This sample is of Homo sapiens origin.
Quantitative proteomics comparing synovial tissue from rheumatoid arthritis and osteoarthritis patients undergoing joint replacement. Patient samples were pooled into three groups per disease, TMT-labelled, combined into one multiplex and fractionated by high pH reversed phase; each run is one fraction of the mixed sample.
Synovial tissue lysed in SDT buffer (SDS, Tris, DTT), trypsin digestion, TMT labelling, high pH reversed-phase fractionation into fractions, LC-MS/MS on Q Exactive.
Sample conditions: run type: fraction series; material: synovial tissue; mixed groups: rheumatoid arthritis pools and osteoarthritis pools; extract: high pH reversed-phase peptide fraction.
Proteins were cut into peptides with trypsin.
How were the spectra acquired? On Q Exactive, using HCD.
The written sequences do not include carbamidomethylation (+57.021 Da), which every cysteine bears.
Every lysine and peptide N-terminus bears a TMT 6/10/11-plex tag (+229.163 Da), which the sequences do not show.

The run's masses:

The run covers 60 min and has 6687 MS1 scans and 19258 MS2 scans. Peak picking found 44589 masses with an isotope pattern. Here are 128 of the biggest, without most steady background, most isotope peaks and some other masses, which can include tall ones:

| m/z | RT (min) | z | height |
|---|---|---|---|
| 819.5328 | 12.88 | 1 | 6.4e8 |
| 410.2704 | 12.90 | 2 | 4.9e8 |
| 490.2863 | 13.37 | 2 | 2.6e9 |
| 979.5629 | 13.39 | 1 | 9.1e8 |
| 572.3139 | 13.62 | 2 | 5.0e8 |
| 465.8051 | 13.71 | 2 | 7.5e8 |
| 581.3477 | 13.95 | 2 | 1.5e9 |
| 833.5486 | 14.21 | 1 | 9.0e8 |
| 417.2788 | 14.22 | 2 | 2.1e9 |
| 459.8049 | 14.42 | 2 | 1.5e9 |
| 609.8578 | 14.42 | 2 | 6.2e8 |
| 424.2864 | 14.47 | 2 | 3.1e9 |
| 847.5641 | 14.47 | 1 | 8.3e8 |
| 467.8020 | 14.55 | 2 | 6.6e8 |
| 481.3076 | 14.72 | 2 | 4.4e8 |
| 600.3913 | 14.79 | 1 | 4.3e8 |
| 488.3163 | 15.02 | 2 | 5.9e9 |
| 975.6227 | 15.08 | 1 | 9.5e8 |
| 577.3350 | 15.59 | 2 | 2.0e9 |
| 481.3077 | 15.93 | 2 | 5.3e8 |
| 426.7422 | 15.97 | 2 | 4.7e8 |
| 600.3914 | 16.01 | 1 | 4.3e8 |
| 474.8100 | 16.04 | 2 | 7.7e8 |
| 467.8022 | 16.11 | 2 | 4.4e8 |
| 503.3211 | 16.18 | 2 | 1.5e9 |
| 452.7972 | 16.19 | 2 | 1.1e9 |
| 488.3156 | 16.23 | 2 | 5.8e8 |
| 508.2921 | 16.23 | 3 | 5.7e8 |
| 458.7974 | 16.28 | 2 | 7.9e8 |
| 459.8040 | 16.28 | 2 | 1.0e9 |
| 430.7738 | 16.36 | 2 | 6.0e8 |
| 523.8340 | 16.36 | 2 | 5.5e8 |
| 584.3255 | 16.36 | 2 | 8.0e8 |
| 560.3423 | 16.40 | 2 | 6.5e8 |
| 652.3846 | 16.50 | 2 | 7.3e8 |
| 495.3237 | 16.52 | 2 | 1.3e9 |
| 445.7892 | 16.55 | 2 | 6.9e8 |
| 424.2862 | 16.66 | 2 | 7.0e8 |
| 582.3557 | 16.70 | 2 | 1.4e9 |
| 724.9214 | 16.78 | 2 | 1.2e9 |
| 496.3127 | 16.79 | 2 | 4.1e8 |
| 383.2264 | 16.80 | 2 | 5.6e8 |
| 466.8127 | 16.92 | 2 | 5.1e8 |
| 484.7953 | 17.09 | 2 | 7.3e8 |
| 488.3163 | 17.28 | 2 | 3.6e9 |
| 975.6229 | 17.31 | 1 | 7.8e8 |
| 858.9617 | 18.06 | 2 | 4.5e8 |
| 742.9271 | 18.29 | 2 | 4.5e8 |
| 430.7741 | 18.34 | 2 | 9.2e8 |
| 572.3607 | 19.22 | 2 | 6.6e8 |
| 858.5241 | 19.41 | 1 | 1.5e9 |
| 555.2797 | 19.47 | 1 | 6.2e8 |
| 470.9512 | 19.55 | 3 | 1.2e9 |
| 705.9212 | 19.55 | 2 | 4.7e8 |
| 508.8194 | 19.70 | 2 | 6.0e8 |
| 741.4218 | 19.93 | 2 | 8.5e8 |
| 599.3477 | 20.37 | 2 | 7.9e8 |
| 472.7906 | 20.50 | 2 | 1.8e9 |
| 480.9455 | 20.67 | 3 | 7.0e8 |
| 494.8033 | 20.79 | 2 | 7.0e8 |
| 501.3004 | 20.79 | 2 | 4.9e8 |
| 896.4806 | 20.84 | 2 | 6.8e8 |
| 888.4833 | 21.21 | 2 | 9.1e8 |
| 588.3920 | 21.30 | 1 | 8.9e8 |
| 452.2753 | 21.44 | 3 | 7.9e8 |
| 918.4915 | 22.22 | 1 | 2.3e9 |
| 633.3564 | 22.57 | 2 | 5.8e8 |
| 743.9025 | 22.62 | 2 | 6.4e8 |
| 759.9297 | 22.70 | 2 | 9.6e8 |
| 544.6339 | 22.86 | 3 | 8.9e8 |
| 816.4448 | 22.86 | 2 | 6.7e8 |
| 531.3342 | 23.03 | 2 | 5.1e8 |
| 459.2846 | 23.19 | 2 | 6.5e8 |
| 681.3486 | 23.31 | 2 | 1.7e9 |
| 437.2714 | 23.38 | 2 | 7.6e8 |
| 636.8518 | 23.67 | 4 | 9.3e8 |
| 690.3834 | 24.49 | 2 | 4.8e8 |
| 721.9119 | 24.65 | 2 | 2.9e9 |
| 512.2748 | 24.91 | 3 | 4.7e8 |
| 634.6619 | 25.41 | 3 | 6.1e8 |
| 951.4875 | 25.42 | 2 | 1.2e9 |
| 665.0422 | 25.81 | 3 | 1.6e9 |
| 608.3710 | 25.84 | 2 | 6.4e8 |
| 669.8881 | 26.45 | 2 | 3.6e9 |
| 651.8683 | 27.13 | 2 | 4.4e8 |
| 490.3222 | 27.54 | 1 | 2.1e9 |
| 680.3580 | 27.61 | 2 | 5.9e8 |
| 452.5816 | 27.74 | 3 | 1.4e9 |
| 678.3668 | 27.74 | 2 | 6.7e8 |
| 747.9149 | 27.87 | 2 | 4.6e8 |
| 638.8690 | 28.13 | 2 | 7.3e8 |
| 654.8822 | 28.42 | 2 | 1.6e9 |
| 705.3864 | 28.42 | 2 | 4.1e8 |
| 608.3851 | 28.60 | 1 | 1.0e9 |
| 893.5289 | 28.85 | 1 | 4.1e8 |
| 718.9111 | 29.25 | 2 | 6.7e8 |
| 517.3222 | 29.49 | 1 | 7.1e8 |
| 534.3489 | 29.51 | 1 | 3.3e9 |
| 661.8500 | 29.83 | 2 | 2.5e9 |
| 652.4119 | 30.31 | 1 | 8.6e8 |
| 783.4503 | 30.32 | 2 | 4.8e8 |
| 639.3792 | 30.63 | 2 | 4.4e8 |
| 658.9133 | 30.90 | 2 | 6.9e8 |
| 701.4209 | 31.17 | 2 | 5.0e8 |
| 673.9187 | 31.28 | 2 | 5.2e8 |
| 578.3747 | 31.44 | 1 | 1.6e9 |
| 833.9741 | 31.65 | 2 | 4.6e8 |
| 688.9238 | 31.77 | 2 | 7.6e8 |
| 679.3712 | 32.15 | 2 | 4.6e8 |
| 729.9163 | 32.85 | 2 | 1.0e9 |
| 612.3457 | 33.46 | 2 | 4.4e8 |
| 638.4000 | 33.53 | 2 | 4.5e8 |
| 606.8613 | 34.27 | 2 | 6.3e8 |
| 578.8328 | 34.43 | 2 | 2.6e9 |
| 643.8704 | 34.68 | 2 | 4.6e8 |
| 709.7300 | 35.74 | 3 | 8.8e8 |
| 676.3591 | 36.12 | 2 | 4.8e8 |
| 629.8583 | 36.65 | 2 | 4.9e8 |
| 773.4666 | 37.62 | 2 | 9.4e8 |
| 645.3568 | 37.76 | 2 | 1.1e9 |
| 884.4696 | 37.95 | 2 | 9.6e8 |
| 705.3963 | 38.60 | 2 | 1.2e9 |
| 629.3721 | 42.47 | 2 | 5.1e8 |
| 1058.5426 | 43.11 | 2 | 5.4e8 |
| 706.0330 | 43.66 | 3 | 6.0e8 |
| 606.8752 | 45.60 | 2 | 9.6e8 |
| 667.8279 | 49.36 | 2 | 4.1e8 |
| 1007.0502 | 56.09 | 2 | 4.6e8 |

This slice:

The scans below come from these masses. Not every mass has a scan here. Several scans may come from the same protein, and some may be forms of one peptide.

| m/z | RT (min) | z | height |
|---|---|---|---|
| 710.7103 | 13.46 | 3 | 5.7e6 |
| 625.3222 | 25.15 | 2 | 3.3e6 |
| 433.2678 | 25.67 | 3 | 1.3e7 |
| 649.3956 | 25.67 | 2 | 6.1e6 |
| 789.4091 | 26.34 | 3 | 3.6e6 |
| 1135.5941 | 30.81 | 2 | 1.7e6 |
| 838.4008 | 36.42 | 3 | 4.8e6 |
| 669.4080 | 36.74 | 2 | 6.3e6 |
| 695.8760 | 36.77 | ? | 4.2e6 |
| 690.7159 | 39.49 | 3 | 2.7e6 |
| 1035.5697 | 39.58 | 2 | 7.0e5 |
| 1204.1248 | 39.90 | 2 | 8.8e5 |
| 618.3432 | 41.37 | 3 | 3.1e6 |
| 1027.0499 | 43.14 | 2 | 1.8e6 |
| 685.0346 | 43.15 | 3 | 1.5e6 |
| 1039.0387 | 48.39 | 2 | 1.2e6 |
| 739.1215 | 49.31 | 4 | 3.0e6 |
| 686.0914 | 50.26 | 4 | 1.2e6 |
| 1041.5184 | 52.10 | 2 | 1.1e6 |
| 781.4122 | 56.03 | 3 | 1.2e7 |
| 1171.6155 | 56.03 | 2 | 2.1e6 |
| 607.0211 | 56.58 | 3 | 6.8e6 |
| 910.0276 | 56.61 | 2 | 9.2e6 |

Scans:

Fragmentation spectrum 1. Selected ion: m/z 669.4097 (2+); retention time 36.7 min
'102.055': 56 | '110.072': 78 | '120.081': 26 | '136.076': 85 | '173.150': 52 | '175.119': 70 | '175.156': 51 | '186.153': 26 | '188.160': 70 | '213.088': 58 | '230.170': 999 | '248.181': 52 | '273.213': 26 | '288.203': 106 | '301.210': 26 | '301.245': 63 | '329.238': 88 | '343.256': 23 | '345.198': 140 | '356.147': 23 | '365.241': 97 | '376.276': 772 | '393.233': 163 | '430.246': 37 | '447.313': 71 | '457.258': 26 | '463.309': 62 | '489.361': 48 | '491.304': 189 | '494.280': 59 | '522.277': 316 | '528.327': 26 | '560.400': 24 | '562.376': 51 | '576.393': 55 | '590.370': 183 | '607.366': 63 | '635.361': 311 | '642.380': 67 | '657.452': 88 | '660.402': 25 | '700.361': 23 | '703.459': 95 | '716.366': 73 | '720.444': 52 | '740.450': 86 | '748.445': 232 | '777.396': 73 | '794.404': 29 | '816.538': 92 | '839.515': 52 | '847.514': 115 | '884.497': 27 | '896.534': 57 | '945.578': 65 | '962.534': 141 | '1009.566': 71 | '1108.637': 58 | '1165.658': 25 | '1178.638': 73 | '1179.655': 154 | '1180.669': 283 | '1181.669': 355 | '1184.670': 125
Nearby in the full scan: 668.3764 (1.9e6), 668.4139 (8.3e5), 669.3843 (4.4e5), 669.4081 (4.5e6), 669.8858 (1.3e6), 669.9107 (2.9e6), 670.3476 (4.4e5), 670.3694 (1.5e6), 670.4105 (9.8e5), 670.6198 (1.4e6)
Ranked matches: {"YELIVDK": "99%"}
Protein: Laminin subunit alpha-4 (LAMA4, Q16363)
Ions assigned: y1 = 376.276, y2 = 491.304, y3 = 590.370, y4 = 703.459, y5 = 816.538, y6 = 945.578, b1 = 393.233, b2 = 522.277, b3 = 635.361, b4 = 748.445, b5 = 847.514, b6 = 962.534, a1 = 365.241, a2 = 494.280, a3 = 607.366, a4 = 720.444, prec-H2O(2+) = 660.402, imm E = 102.055, imm Y = 136.076, whole tag = 230.170
Another precursor seems to contribute: VGPVSAVGVTAPEEESPDAPLAK (4+, m/z 670.37): y2 = 447.313, y3 = 560.400, y4 = 657.452, b6 = 740.450, b7 = 839.515

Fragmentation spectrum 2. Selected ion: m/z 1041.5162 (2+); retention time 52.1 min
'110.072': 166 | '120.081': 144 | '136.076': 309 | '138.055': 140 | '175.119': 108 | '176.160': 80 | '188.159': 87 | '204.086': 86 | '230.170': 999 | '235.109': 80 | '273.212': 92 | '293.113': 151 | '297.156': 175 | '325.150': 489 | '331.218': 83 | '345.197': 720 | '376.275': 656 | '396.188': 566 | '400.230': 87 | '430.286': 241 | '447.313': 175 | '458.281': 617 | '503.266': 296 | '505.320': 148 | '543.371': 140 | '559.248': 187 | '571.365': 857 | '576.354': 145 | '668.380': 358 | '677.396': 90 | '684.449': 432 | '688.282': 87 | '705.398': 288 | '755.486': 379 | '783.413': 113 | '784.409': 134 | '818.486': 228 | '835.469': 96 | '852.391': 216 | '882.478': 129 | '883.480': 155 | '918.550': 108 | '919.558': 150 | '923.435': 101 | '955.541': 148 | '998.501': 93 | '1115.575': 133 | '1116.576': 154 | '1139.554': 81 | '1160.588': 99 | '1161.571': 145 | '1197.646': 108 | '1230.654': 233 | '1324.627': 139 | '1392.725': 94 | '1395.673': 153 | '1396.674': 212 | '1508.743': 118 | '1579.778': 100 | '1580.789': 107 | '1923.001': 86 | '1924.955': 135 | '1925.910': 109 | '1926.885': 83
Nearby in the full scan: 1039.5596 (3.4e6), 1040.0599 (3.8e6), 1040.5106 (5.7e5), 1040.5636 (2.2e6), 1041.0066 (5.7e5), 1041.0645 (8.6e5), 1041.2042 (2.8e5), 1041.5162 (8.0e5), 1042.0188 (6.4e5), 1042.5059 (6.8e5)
Ranked matches: {"TGDAYDAIGELFAEQPR": "75%"}
Protein: Isoform 2 of Sorting nexin-18 (SNX18, Q96RF0-2) (or a close relative), if the peptide is right
Ions assigned: y1 = 175.119, y3 = 400.230, y11 = 1230.654, y13 = 1508.743, y14 = 1579.778, b1 = 331.218, b3 = 503.266, b6 = 852.391, b7 = 923.435, imm F = 120.081, imm Y = 136.076, whole tag = 230.170, y14 isotope = 1580.789

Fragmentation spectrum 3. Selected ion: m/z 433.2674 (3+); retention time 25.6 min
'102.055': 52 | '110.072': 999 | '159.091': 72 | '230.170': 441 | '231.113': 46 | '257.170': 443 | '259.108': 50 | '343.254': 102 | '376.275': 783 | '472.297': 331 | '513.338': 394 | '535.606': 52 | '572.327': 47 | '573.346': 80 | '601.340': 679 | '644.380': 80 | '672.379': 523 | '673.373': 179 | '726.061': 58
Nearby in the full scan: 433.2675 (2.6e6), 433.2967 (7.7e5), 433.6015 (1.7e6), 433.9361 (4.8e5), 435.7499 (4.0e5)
Ranked matches: {"LEEALHK": "99%"}
Protein: Isoform 2 of Sorting nexin-18 (SNX18, Q96RF0-2)
Ions assigned: y1 = 376.275, y2 = 513.338, y2(2+) = 257.170, b1 = 343.254, b2 = 472.297, b3 = 601.340, b4 = 672.379, a3 = 573.346, a4 = 644.380, imm E = 102.055, imm H = 110.072, whole tag = 230.170

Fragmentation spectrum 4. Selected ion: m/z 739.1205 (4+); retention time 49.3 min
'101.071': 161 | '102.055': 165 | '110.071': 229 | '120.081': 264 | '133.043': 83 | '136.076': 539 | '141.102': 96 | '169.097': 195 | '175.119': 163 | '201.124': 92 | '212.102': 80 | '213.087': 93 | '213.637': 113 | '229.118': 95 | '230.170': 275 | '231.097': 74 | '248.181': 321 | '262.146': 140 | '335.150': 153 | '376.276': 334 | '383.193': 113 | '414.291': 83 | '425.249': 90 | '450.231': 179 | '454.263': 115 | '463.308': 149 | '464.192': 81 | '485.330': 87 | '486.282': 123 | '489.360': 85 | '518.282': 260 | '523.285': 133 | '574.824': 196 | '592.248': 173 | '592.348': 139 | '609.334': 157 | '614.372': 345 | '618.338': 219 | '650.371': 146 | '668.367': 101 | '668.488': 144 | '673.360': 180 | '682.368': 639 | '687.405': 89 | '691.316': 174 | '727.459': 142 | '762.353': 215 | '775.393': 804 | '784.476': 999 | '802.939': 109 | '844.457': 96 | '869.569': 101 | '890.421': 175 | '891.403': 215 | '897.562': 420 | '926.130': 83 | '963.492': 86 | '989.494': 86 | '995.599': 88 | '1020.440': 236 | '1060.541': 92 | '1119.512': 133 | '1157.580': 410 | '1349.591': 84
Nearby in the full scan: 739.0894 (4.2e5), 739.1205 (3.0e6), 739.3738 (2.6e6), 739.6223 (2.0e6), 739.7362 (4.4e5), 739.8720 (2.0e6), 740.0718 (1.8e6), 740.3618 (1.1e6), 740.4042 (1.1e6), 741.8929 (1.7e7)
Ranked matches: {"KM[+15.9949]DADLSQLQTEVEEAVQECR": "99%"}
Protein: Myosin-7 (MYH7, P12883)
Ions assigned: y1 = 175.119, y2 = 335.150, y3 = 464.192, y4 = 592.248, y5 = 691.316, y6 = 762.353, y7 = 891.403, y8 = 1020.440, y9 = 1119.512, y11 = 1349.591, b3(2+) = 425.249, b5(2+) = 518.282, b6(2+) = 574.824, b7(2+) = 618.338, b8(2+) = 682.368, b10(2+) = 802.939, b7-H2O(2+) = 609.334, b8-H2O(2+) = 673.360, b11-H2O(2+) = 844.457, imm Q = 101.071, imm E = 102.055, imm C(cam) = 133.043, whole tag = 230.170

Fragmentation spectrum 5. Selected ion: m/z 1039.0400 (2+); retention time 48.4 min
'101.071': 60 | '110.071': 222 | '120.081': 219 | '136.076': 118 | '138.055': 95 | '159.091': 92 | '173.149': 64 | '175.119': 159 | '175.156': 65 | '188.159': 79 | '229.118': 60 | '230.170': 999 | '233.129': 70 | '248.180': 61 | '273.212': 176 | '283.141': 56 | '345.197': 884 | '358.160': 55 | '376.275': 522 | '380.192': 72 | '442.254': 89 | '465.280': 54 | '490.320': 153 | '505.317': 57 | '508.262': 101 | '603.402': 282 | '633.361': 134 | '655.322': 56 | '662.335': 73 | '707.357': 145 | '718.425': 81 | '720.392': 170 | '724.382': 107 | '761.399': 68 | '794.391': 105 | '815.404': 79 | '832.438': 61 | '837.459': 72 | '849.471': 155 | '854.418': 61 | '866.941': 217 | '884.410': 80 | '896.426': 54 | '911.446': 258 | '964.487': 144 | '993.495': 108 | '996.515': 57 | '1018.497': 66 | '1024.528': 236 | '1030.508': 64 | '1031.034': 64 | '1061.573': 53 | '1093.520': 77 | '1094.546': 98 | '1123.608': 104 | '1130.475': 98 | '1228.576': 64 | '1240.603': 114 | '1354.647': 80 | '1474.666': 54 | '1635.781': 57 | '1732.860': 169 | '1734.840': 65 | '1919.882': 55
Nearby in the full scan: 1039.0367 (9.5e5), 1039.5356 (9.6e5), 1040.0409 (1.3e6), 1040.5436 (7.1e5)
Ranked matches: {"DPPANLFEDMDLNK": "99%"}
Protein: Peptidyl-prolyl cis-trans isomerase FKBP10 (FKBP10, Q96AY3)
Ions assigned: y1 = 376.275, y2 = 490.320, y3 = 603.402, y4 = 718.425, y5 = 849.471, y6 = 964.487, y7 = 1093.520, y8 = 1240.603, y13 = 1732.860, y13(2+) = 866.941, b1 = 345.197, b2 = 442.254, b5 = 724.382, b6 = 837.459, b11 = 1474.666, y5-NH3 = 832.438, b5-NH3 = 707.357, prec-NH3(2+) = 1030.508, int. DL = 229.118, int. PAN = 283.141, int. PPAN = 380.192, imm F = 120.081, whole tag = 230.170

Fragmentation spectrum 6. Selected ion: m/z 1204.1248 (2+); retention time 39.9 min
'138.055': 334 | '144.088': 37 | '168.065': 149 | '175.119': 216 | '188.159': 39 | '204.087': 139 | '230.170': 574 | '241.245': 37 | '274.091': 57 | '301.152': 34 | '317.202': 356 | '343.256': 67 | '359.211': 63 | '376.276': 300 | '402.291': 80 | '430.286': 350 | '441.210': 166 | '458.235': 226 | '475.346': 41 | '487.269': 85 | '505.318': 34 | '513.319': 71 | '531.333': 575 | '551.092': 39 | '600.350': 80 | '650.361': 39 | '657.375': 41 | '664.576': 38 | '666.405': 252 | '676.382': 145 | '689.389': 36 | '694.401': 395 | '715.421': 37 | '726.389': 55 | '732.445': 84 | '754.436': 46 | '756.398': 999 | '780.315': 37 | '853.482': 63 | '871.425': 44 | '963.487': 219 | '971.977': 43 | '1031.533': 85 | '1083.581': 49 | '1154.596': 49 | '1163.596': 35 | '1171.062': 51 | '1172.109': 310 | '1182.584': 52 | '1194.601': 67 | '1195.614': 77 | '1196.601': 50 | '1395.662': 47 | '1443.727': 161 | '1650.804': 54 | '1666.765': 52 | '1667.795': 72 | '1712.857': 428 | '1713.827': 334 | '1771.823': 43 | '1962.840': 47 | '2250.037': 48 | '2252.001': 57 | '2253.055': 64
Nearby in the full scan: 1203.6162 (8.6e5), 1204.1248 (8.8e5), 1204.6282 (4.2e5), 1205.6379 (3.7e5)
Ranked matches: {"SLTYPGDTTSALVDGLQPGER via the M+1 peak": "99%"}
Protein: Fibronectin type III domain-containing protein 1 (FNDC1, Q4ZHG4)
Ions assigned: y1 = 175.119, y4 = 458.235, y7 = 756.398, y8 = 871.425, y10 = 1083.581, y17 = 1712.857, b1 = 317.202, b2 = 430.286, b3 = 531.333, b4 = 694.401, y4-NH3 = 441.210, b3-H2O = 513.319, b4-H2O = 676.382, a2 = 402.291, a4 = 666.405, whole tag = 230.170

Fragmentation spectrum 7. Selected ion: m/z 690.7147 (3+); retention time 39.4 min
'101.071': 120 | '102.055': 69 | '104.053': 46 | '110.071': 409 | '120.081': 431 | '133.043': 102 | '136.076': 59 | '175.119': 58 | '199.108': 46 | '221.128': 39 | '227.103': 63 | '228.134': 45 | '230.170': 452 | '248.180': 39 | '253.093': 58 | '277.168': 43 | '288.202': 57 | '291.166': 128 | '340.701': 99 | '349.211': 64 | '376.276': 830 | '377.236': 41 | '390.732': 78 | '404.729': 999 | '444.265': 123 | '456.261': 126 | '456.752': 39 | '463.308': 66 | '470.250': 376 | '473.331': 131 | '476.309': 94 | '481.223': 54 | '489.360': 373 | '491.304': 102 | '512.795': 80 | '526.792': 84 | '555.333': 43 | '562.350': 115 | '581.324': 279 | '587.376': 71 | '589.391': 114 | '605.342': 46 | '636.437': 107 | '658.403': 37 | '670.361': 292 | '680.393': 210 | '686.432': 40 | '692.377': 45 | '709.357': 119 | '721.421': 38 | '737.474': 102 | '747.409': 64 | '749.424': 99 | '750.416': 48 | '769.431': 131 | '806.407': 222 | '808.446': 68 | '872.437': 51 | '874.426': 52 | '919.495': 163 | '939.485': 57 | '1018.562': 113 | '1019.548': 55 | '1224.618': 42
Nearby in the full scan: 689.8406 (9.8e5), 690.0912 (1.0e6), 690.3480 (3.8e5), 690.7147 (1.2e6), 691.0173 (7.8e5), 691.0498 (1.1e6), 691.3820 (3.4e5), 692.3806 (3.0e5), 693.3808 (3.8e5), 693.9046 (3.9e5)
Ranked matches: {"VDHVQMIVLDEADK": "99%"}
Protein: Probable ATP-dependent RNA helicase DDX6 (DDX6, P26196)
Ions assigned: y1 = 376.276, y2 = 491.304, y5 = 806.407, y6 = 919.495, y7 = 1018.562, b2 = 444.265, b3 = 581.324, b3(2+) = 291.166, b4 = 680.393, b4(2+) = 340.701, b5 = 808.446, b5(2+) = 404.729, b6 = 939.485, b6(2+) = 470.250, b7(2+) = 526.792, int. VQ = 228.134, int. DH = 253.093, imm Q = 101.071, imm E = 102.055, imm M = 104.053, imm H = 110.071, whole tag = 230.170

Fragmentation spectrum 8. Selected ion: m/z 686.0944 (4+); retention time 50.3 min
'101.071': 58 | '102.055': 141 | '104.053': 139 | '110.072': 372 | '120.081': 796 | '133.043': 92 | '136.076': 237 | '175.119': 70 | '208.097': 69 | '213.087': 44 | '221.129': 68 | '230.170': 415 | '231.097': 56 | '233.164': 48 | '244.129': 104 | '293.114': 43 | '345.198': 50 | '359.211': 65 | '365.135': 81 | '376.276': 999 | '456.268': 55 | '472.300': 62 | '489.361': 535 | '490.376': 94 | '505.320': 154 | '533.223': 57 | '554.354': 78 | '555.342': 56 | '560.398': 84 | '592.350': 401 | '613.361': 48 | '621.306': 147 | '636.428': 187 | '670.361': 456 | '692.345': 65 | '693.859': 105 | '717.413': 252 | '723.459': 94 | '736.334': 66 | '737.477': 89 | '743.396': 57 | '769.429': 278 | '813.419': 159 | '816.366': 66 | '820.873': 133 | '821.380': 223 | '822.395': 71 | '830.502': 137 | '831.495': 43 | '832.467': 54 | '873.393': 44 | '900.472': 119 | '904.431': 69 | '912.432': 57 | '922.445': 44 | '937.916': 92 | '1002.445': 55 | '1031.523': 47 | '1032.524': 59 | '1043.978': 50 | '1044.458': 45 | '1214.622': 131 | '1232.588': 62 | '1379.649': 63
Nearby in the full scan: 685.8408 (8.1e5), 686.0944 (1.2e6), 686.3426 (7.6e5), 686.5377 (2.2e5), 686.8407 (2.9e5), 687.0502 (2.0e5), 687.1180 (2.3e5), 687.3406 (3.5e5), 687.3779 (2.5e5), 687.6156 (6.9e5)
Ranked matches: unidentified

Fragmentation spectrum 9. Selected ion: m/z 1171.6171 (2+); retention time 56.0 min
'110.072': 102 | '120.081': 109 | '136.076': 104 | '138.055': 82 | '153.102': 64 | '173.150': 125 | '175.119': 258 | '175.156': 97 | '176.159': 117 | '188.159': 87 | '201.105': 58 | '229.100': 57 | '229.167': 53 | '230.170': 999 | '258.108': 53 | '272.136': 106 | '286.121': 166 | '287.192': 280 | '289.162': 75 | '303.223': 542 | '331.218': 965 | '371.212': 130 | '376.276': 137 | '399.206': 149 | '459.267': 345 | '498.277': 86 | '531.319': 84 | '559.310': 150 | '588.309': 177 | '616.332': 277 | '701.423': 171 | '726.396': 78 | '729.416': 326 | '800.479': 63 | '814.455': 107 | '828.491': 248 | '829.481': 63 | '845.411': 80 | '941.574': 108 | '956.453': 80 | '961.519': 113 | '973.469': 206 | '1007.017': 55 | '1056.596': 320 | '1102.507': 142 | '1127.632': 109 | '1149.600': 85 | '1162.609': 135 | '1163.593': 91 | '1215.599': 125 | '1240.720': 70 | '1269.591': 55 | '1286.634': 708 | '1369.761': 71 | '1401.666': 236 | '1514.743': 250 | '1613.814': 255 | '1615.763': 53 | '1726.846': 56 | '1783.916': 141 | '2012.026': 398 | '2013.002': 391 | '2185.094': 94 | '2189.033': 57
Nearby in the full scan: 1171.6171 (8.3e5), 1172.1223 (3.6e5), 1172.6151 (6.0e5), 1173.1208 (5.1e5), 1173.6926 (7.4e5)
Ranked matches: {"TPMGIVLDALEQQEEGINR": "99%"}
Protein: PRA1 family protein 3 (ARL6IP5, O75915)
Ions assigned: y1 = 175.119, y2 = 289.162, y4 = 459.267, y5 = 588.309, y7 = 845.411, y8 = 973.469, y9 = 1102.507, y10 = 1215.599, y11 = 1286.634, y12 = 1401.666, y13 = 1514.743, y14 = 1613.814, y16 = 1783.916, y18 = 2012.026, b1 = 331.218, b3 = 559.310, b4 = 616.332, b5 = 729.416, b6 = 828.491, b7 = 941.574, b8 = 1056.596, b9 = 1127.632, b10 = 1240.720, b11 = 1369.761, y2-NH3 = 272.136, a1 = 303.223, a3 = 531.319, a5 = 701.423, prec-H2O(2+) = 1162.609, int. PM-CO = 201.105, int. PM = 229.100, int. EQ = 258.108, int. PMG = 286.121, int. PMGI = 399.206, int. PMGIV = 498.277, whole tag = 230.170

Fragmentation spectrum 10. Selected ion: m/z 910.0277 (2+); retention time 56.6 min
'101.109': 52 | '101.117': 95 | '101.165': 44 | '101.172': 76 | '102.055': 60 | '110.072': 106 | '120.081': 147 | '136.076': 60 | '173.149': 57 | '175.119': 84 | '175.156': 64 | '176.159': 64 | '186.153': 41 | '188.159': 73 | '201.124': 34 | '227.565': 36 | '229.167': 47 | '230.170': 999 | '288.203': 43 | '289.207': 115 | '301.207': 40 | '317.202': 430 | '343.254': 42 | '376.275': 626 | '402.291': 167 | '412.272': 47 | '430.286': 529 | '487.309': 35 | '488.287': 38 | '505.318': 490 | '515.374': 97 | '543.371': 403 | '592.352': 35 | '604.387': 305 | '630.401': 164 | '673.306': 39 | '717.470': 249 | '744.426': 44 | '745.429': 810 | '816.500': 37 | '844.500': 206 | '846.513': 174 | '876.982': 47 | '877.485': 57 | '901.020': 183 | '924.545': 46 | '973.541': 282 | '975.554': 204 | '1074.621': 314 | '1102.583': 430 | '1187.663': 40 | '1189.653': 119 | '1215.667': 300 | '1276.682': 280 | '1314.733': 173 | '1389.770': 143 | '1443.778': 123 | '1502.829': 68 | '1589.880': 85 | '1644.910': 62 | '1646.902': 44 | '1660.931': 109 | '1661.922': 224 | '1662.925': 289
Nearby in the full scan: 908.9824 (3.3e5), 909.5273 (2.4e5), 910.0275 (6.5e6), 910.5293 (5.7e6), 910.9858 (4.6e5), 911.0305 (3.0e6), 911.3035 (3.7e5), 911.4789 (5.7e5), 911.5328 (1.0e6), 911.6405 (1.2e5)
Ranked matches: {"SLLSDVEELVEK": "99%"}
Protein: Laminin subunit alpha-4 (LAMA4, Q16363)
Ions assigned: y1 = 376.275, y2 = 505.318, y3 = 604.387, y4 = 717.470, y5 = 846.513, y6 = 975.554, y7 = 1074.621, y8 = 1189.653, y9 = 1276.682, y10 = 1389.770, b1 = 317.202, b2 = 430.286, b3 = 543.371, b4 = 630.401, b5 = 745.429, b6 = 844.500, b7 = 973.541, b8 = 1102.583, b9 = 1215.667, b10 = 1314.733, b11 = 1443.778, y2-H2O = 487.309, b2-H2O = 412.272, a1 = 289.207, a2 = 402.291, a3 = 515.374, a6 = 816.500, prec-H2O(2+) = 901.020, int. LS = 201.124, imm E = 102.055, whole tag = 230.170

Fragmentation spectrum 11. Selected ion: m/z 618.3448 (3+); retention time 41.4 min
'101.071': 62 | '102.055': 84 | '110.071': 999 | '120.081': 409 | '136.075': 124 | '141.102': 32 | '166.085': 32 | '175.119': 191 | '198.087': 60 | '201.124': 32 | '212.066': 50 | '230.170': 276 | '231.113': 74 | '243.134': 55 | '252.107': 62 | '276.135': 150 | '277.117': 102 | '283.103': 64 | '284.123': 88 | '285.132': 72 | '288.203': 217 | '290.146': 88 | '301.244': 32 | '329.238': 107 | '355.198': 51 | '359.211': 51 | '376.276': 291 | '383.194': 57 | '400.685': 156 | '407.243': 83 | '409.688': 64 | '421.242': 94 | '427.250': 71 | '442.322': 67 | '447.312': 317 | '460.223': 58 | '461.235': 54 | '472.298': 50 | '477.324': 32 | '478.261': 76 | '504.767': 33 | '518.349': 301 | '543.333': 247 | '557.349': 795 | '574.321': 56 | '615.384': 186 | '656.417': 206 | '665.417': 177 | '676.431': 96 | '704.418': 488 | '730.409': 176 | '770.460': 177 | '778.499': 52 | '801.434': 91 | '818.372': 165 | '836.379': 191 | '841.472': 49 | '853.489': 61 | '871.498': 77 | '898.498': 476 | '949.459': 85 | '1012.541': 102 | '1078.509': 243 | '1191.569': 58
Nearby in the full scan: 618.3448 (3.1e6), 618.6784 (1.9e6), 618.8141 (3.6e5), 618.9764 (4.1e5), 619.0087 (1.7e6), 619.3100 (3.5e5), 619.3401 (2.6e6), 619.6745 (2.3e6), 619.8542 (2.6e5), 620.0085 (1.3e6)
Ranked matches: {"VIDFHNPADVVEIR": "99%"}
Protein: Peptidyl-prolyl cis-trans isomerase FKBP10 (FKBP10, Q96AY3)
Ions assigned: y1 = 175.119, y2 = 288.203, y5 = 615.384, y6 = 730.409, y8 = 898.498, y9 = 1012.541, b1 = 329.238, b2 = 442.322, b3 = 557.349, b4 = 704.418, b5 = 841.472, b5(2+) = 421.242, b6(2+) = 478.261, a1 = 301.244, int. EI = 243.134, int. HN = 252.107, int. PAD = 284.123, int. FH = 285.132, int. PADV = 383.194, imm E = 102.055, imm H = 110.071, imm F = 120.081, whole tag = 230.170

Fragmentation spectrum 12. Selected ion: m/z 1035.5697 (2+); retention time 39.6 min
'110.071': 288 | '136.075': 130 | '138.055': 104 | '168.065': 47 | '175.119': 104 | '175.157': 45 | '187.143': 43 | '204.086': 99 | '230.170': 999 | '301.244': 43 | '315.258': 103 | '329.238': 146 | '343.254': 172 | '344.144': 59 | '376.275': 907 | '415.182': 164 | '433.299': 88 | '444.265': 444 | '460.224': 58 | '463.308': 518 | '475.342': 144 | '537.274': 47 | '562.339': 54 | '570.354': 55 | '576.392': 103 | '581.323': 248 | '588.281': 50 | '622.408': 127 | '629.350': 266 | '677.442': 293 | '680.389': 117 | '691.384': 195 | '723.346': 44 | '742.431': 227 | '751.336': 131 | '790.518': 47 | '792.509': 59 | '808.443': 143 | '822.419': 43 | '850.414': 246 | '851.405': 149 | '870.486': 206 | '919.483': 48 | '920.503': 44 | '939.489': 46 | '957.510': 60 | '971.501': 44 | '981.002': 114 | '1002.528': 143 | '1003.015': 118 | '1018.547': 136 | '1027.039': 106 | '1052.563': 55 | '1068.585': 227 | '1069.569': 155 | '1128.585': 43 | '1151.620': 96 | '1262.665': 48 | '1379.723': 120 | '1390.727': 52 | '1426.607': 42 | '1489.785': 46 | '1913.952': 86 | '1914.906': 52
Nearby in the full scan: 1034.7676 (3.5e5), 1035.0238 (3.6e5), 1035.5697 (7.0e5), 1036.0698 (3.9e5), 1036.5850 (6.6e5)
The same neutral mass as scan 7, at another charge and at about the same time. Shared peaks include that scan's b2, b3, b4, b5, b6, y1, y6 and y7.
Ranked matches: {"VDHVQMIVLDEADK": "99%"}
Protein: Probable ATP-dependent RNA helicase DDX6 (DDX6, P26196)
Ions assigned: y1 = 376.275, y3 = 562.339, y4 = 691.384, y6 = 919.483, y7 = 1018.547, y9 = 1262.665, y10 = 1390.727, y11 = 1489.785, b1 = 329.238, b2 = 444.265, b3 = 581.323, b4 = 680.389, b5 = 808.443, b6 = 939.489, b7 = 1052.563, b8 = 1151.620, b10 = 1379.723, a1 = 301.244, prec-NH3(2+) = 1027.039, imm H = 110.071, whole tag = 230.170

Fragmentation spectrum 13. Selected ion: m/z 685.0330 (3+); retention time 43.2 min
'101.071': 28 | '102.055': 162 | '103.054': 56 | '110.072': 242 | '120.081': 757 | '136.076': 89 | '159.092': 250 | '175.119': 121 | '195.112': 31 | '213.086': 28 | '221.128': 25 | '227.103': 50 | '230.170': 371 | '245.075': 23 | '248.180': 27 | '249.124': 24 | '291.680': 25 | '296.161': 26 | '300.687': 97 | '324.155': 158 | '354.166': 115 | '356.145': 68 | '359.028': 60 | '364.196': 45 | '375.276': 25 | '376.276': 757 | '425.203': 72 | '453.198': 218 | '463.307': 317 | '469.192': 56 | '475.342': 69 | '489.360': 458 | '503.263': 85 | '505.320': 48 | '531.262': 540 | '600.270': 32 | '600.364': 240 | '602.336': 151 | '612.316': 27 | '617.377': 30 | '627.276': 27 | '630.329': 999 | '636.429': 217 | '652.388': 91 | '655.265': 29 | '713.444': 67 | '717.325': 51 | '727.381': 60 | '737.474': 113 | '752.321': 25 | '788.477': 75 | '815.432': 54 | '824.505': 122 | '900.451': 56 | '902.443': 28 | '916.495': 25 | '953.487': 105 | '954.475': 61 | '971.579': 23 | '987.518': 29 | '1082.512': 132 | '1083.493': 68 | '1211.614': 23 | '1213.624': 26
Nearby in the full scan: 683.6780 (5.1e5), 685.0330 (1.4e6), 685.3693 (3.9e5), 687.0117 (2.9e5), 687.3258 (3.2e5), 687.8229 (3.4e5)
Ranked matches: {"DGEVPPEEFSTFIK": "99%"}
Protein: Peptidyl-prolyl cis-trans isomerase FKBP10 (FKBP10, Q96AY3)
Ions assigned: y1 = 376.276, y2 = 489.360, y3 = 636.429, y4 = 737.474, y5 = 824.505, y6 = 971.579, b3 = 531.262, b4 = 630.329, b5 = 727.381, b7 = 953.487, b8 = 1082.512, b4-H2O = 612.316, a3 = 503.263, a4 = 602.336, int. PP = 195.112, int. TF-CO = 221.128, int. PE = 227.103, int. TF = 249.124, int. PPE = 324.155, int. PEE = 356.145, int. PPEE = 453.198, int. PPEEF = 600.270, imm E = 102.055, imm F = 120.081, whole tag = 230.170

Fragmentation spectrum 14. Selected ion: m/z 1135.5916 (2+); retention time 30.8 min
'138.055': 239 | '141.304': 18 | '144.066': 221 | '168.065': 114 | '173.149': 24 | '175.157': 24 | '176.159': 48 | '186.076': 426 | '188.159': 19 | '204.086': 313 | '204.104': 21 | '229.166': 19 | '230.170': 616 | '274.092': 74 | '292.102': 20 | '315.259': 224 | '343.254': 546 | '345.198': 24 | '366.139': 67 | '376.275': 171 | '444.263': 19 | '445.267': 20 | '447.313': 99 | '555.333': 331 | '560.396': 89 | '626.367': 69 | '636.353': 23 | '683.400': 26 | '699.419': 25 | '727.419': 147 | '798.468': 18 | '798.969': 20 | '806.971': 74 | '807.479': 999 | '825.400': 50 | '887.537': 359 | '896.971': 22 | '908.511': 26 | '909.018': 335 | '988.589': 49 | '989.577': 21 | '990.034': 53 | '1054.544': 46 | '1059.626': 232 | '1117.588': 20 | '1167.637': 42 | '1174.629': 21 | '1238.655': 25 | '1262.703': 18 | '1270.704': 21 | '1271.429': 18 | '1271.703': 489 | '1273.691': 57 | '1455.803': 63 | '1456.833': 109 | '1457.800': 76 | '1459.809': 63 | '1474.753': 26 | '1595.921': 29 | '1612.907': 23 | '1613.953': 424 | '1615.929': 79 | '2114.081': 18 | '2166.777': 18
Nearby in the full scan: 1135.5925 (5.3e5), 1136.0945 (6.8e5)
Ranked matches: {"LPDATPTELAK + O-linked sugar of composition HexNAc1Hex1NeuAc1 (+656.228 Da) (site open)": "90%"}
Protein: Vitamin D-binding protein (GC, P02774)
Ions assigned: y1 = 376.275, y2 = 447.313, y3 = 560.396, y6 = 887.537, y7 = 988.589, y8 = 1059.626, y10 = 1271.703, y10(2+) = 636.353, b1 = 343.254, b3 = 555.333, b4 = 626.367, b5 = 727.419, b9 = 1167.637, a1 = 315.259, a5 = 699.419, ox HexNAc fragment = 138.055, ox HexNAc fragment = 144.066, ox HexNAc-2H2O = 168.065, ox HexNAc-H2O = 186.076, ox HexNAc = 204.086, ox NeuAc-H2O = 274.092, ox NeuAc = 292.102, ox HexHexNAc = 366.139, Y0(2+) = 807.479, Y1(2+) = 909.018, Y0 = 1613.953, whole tag = 230.170

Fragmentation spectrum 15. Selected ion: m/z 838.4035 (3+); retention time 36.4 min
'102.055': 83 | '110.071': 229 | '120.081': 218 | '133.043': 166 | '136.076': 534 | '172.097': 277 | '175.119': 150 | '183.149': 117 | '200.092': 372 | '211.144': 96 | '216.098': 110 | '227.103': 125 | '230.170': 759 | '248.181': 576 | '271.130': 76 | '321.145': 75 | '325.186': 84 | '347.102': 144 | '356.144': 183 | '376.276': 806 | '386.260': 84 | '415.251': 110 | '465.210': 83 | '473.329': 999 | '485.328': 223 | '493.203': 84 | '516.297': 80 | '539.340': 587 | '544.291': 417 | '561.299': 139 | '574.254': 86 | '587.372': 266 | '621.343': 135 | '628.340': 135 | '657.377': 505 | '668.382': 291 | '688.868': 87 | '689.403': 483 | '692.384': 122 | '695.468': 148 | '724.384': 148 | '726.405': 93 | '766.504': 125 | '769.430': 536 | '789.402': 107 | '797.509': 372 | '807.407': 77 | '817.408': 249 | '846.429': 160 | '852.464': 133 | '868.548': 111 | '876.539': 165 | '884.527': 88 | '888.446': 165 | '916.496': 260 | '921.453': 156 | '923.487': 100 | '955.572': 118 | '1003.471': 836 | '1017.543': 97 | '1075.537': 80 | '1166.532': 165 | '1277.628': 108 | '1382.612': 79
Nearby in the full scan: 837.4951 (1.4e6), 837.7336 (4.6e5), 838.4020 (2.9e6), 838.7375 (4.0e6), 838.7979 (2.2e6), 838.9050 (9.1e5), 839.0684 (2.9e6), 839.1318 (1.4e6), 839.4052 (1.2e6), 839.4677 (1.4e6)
Ranked matches: {"GQELCADYSENTFTEYK": "99%"}
Protein: Vitamin D-binding protein (GC, P02774)
Ions assigned: y1 = 376.276, y2 = 539.340, y3 = 668.382, y4 = 769.430, y5 = 916.496, y6 = 1017.543, b2 = 415.251, b3 = 544.291, b4 = 657.377, b5 = 817.408, b6 = 888.446, b7 = 1003.471, b8 = 1166.532, b10 = 1382.612, a3 = 516.297, int. NT = 216.098, int. CAD = 347.102, imm E = 102.055, imm F = 120.081, imm C(cam) = 133.043, imm Y = 136.076, whole tag = 230.170

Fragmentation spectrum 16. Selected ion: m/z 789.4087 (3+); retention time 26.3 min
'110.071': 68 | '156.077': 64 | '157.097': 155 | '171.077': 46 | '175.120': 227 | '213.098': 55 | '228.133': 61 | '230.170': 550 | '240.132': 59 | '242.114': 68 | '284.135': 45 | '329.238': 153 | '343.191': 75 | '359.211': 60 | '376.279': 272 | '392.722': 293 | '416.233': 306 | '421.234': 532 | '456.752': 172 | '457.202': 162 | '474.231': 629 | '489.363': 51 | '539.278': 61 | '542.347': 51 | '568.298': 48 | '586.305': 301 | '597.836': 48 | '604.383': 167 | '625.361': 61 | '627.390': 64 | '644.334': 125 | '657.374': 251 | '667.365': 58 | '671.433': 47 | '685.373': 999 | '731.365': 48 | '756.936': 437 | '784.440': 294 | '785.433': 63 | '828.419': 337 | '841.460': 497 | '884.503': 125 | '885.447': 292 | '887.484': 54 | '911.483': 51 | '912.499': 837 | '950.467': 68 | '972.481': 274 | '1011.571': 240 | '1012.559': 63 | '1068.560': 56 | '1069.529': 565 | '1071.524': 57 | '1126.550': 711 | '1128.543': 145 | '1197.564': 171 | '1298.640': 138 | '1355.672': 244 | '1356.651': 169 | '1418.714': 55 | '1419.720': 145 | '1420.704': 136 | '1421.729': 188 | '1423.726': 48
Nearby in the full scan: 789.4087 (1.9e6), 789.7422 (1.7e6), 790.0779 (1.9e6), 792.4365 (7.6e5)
Ranked matches: no confident match

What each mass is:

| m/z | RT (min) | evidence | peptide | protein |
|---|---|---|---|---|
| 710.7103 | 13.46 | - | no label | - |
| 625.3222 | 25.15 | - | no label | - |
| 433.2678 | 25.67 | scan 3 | LEEALHK | SNX18 |
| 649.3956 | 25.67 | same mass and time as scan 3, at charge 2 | LEEALHK | SNX18 |
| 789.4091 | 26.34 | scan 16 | no label | - |
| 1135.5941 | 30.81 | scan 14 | LPDATPTELAK + O-linked sugar of composition HexNAc1Hex1NeuAc1 (+656.228 Da) (site open) | GC |
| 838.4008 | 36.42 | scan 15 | GQELCADYSENTFTEYK | GC |
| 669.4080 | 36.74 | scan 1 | YELIVDK | LAMA4 |
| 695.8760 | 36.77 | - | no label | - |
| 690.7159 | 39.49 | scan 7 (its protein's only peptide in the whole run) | VDHVQMIVLDEADK | DDX6 (rests on one peptide) |
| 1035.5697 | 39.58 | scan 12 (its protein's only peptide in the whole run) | VDHVQMIVLDEADK | DDX6 (rests on one peptide) |
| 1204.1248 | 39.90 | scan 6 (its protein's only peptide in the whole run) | SLTYPGDTTSALVDGLQPGER via the M+1 peak | FNDC1 (rests on one peptide) |
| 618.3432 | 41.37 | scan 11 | VIDFHNPADVVEIR | FKBP10 |
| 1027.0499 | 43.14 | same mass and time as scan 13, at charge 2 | DGEVPPEEFSTFIK | FKBP10 |
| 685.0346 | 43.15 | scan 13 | DGEVPPEEFSTFIK | FKBP10 |
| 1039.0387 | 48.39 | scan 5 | DPPANLFEDMDLNK | FKBP10 |
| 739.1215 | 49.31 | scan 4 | KM[+15.9949]DADLSQLQTEVEEAVQECR | MYH7 |
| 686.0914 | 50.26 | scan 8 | no label | - |
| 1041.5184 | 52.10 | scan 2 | TGDAYDAIGELFAEQPR (uncertain) | SNX18 (or a close relative), if the peptide is right |
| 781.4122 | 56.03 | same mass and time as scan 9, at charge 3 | TPMGIVLDALEQQEEGINR | ARL6IP5 |
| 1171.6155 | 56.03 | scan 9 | TPMGIVLDALEQQEEGINR | ARL6IP5 |
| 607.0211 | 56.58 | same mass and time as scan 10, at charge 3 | SLLSDVEELVEK | LAMA4 |
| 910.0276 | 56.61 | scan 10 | SLLSDVEELVEK | LAMA4 |

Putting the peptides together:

- Scans 1 and 10: 2 peptides of Laminin subunit alpha-4 (LAMA4, Q16363). These scans cover residues 348-359 and 1324-1330 of its 1823 residues.
- Scans 5, 11 and 13: 3 peptides of Peptidyl-prolyl cis-trans isomerase FKBP10 (FKBP10, Q96AY3). These scans cover residues 370-383 and 500-527 of its 582 residues.
- Scans 14 and 15: 2 peptides of Vitamin D-binding protein (GC, P02774). These scans cover residues 403-419 and 430-440 of its 474 residues.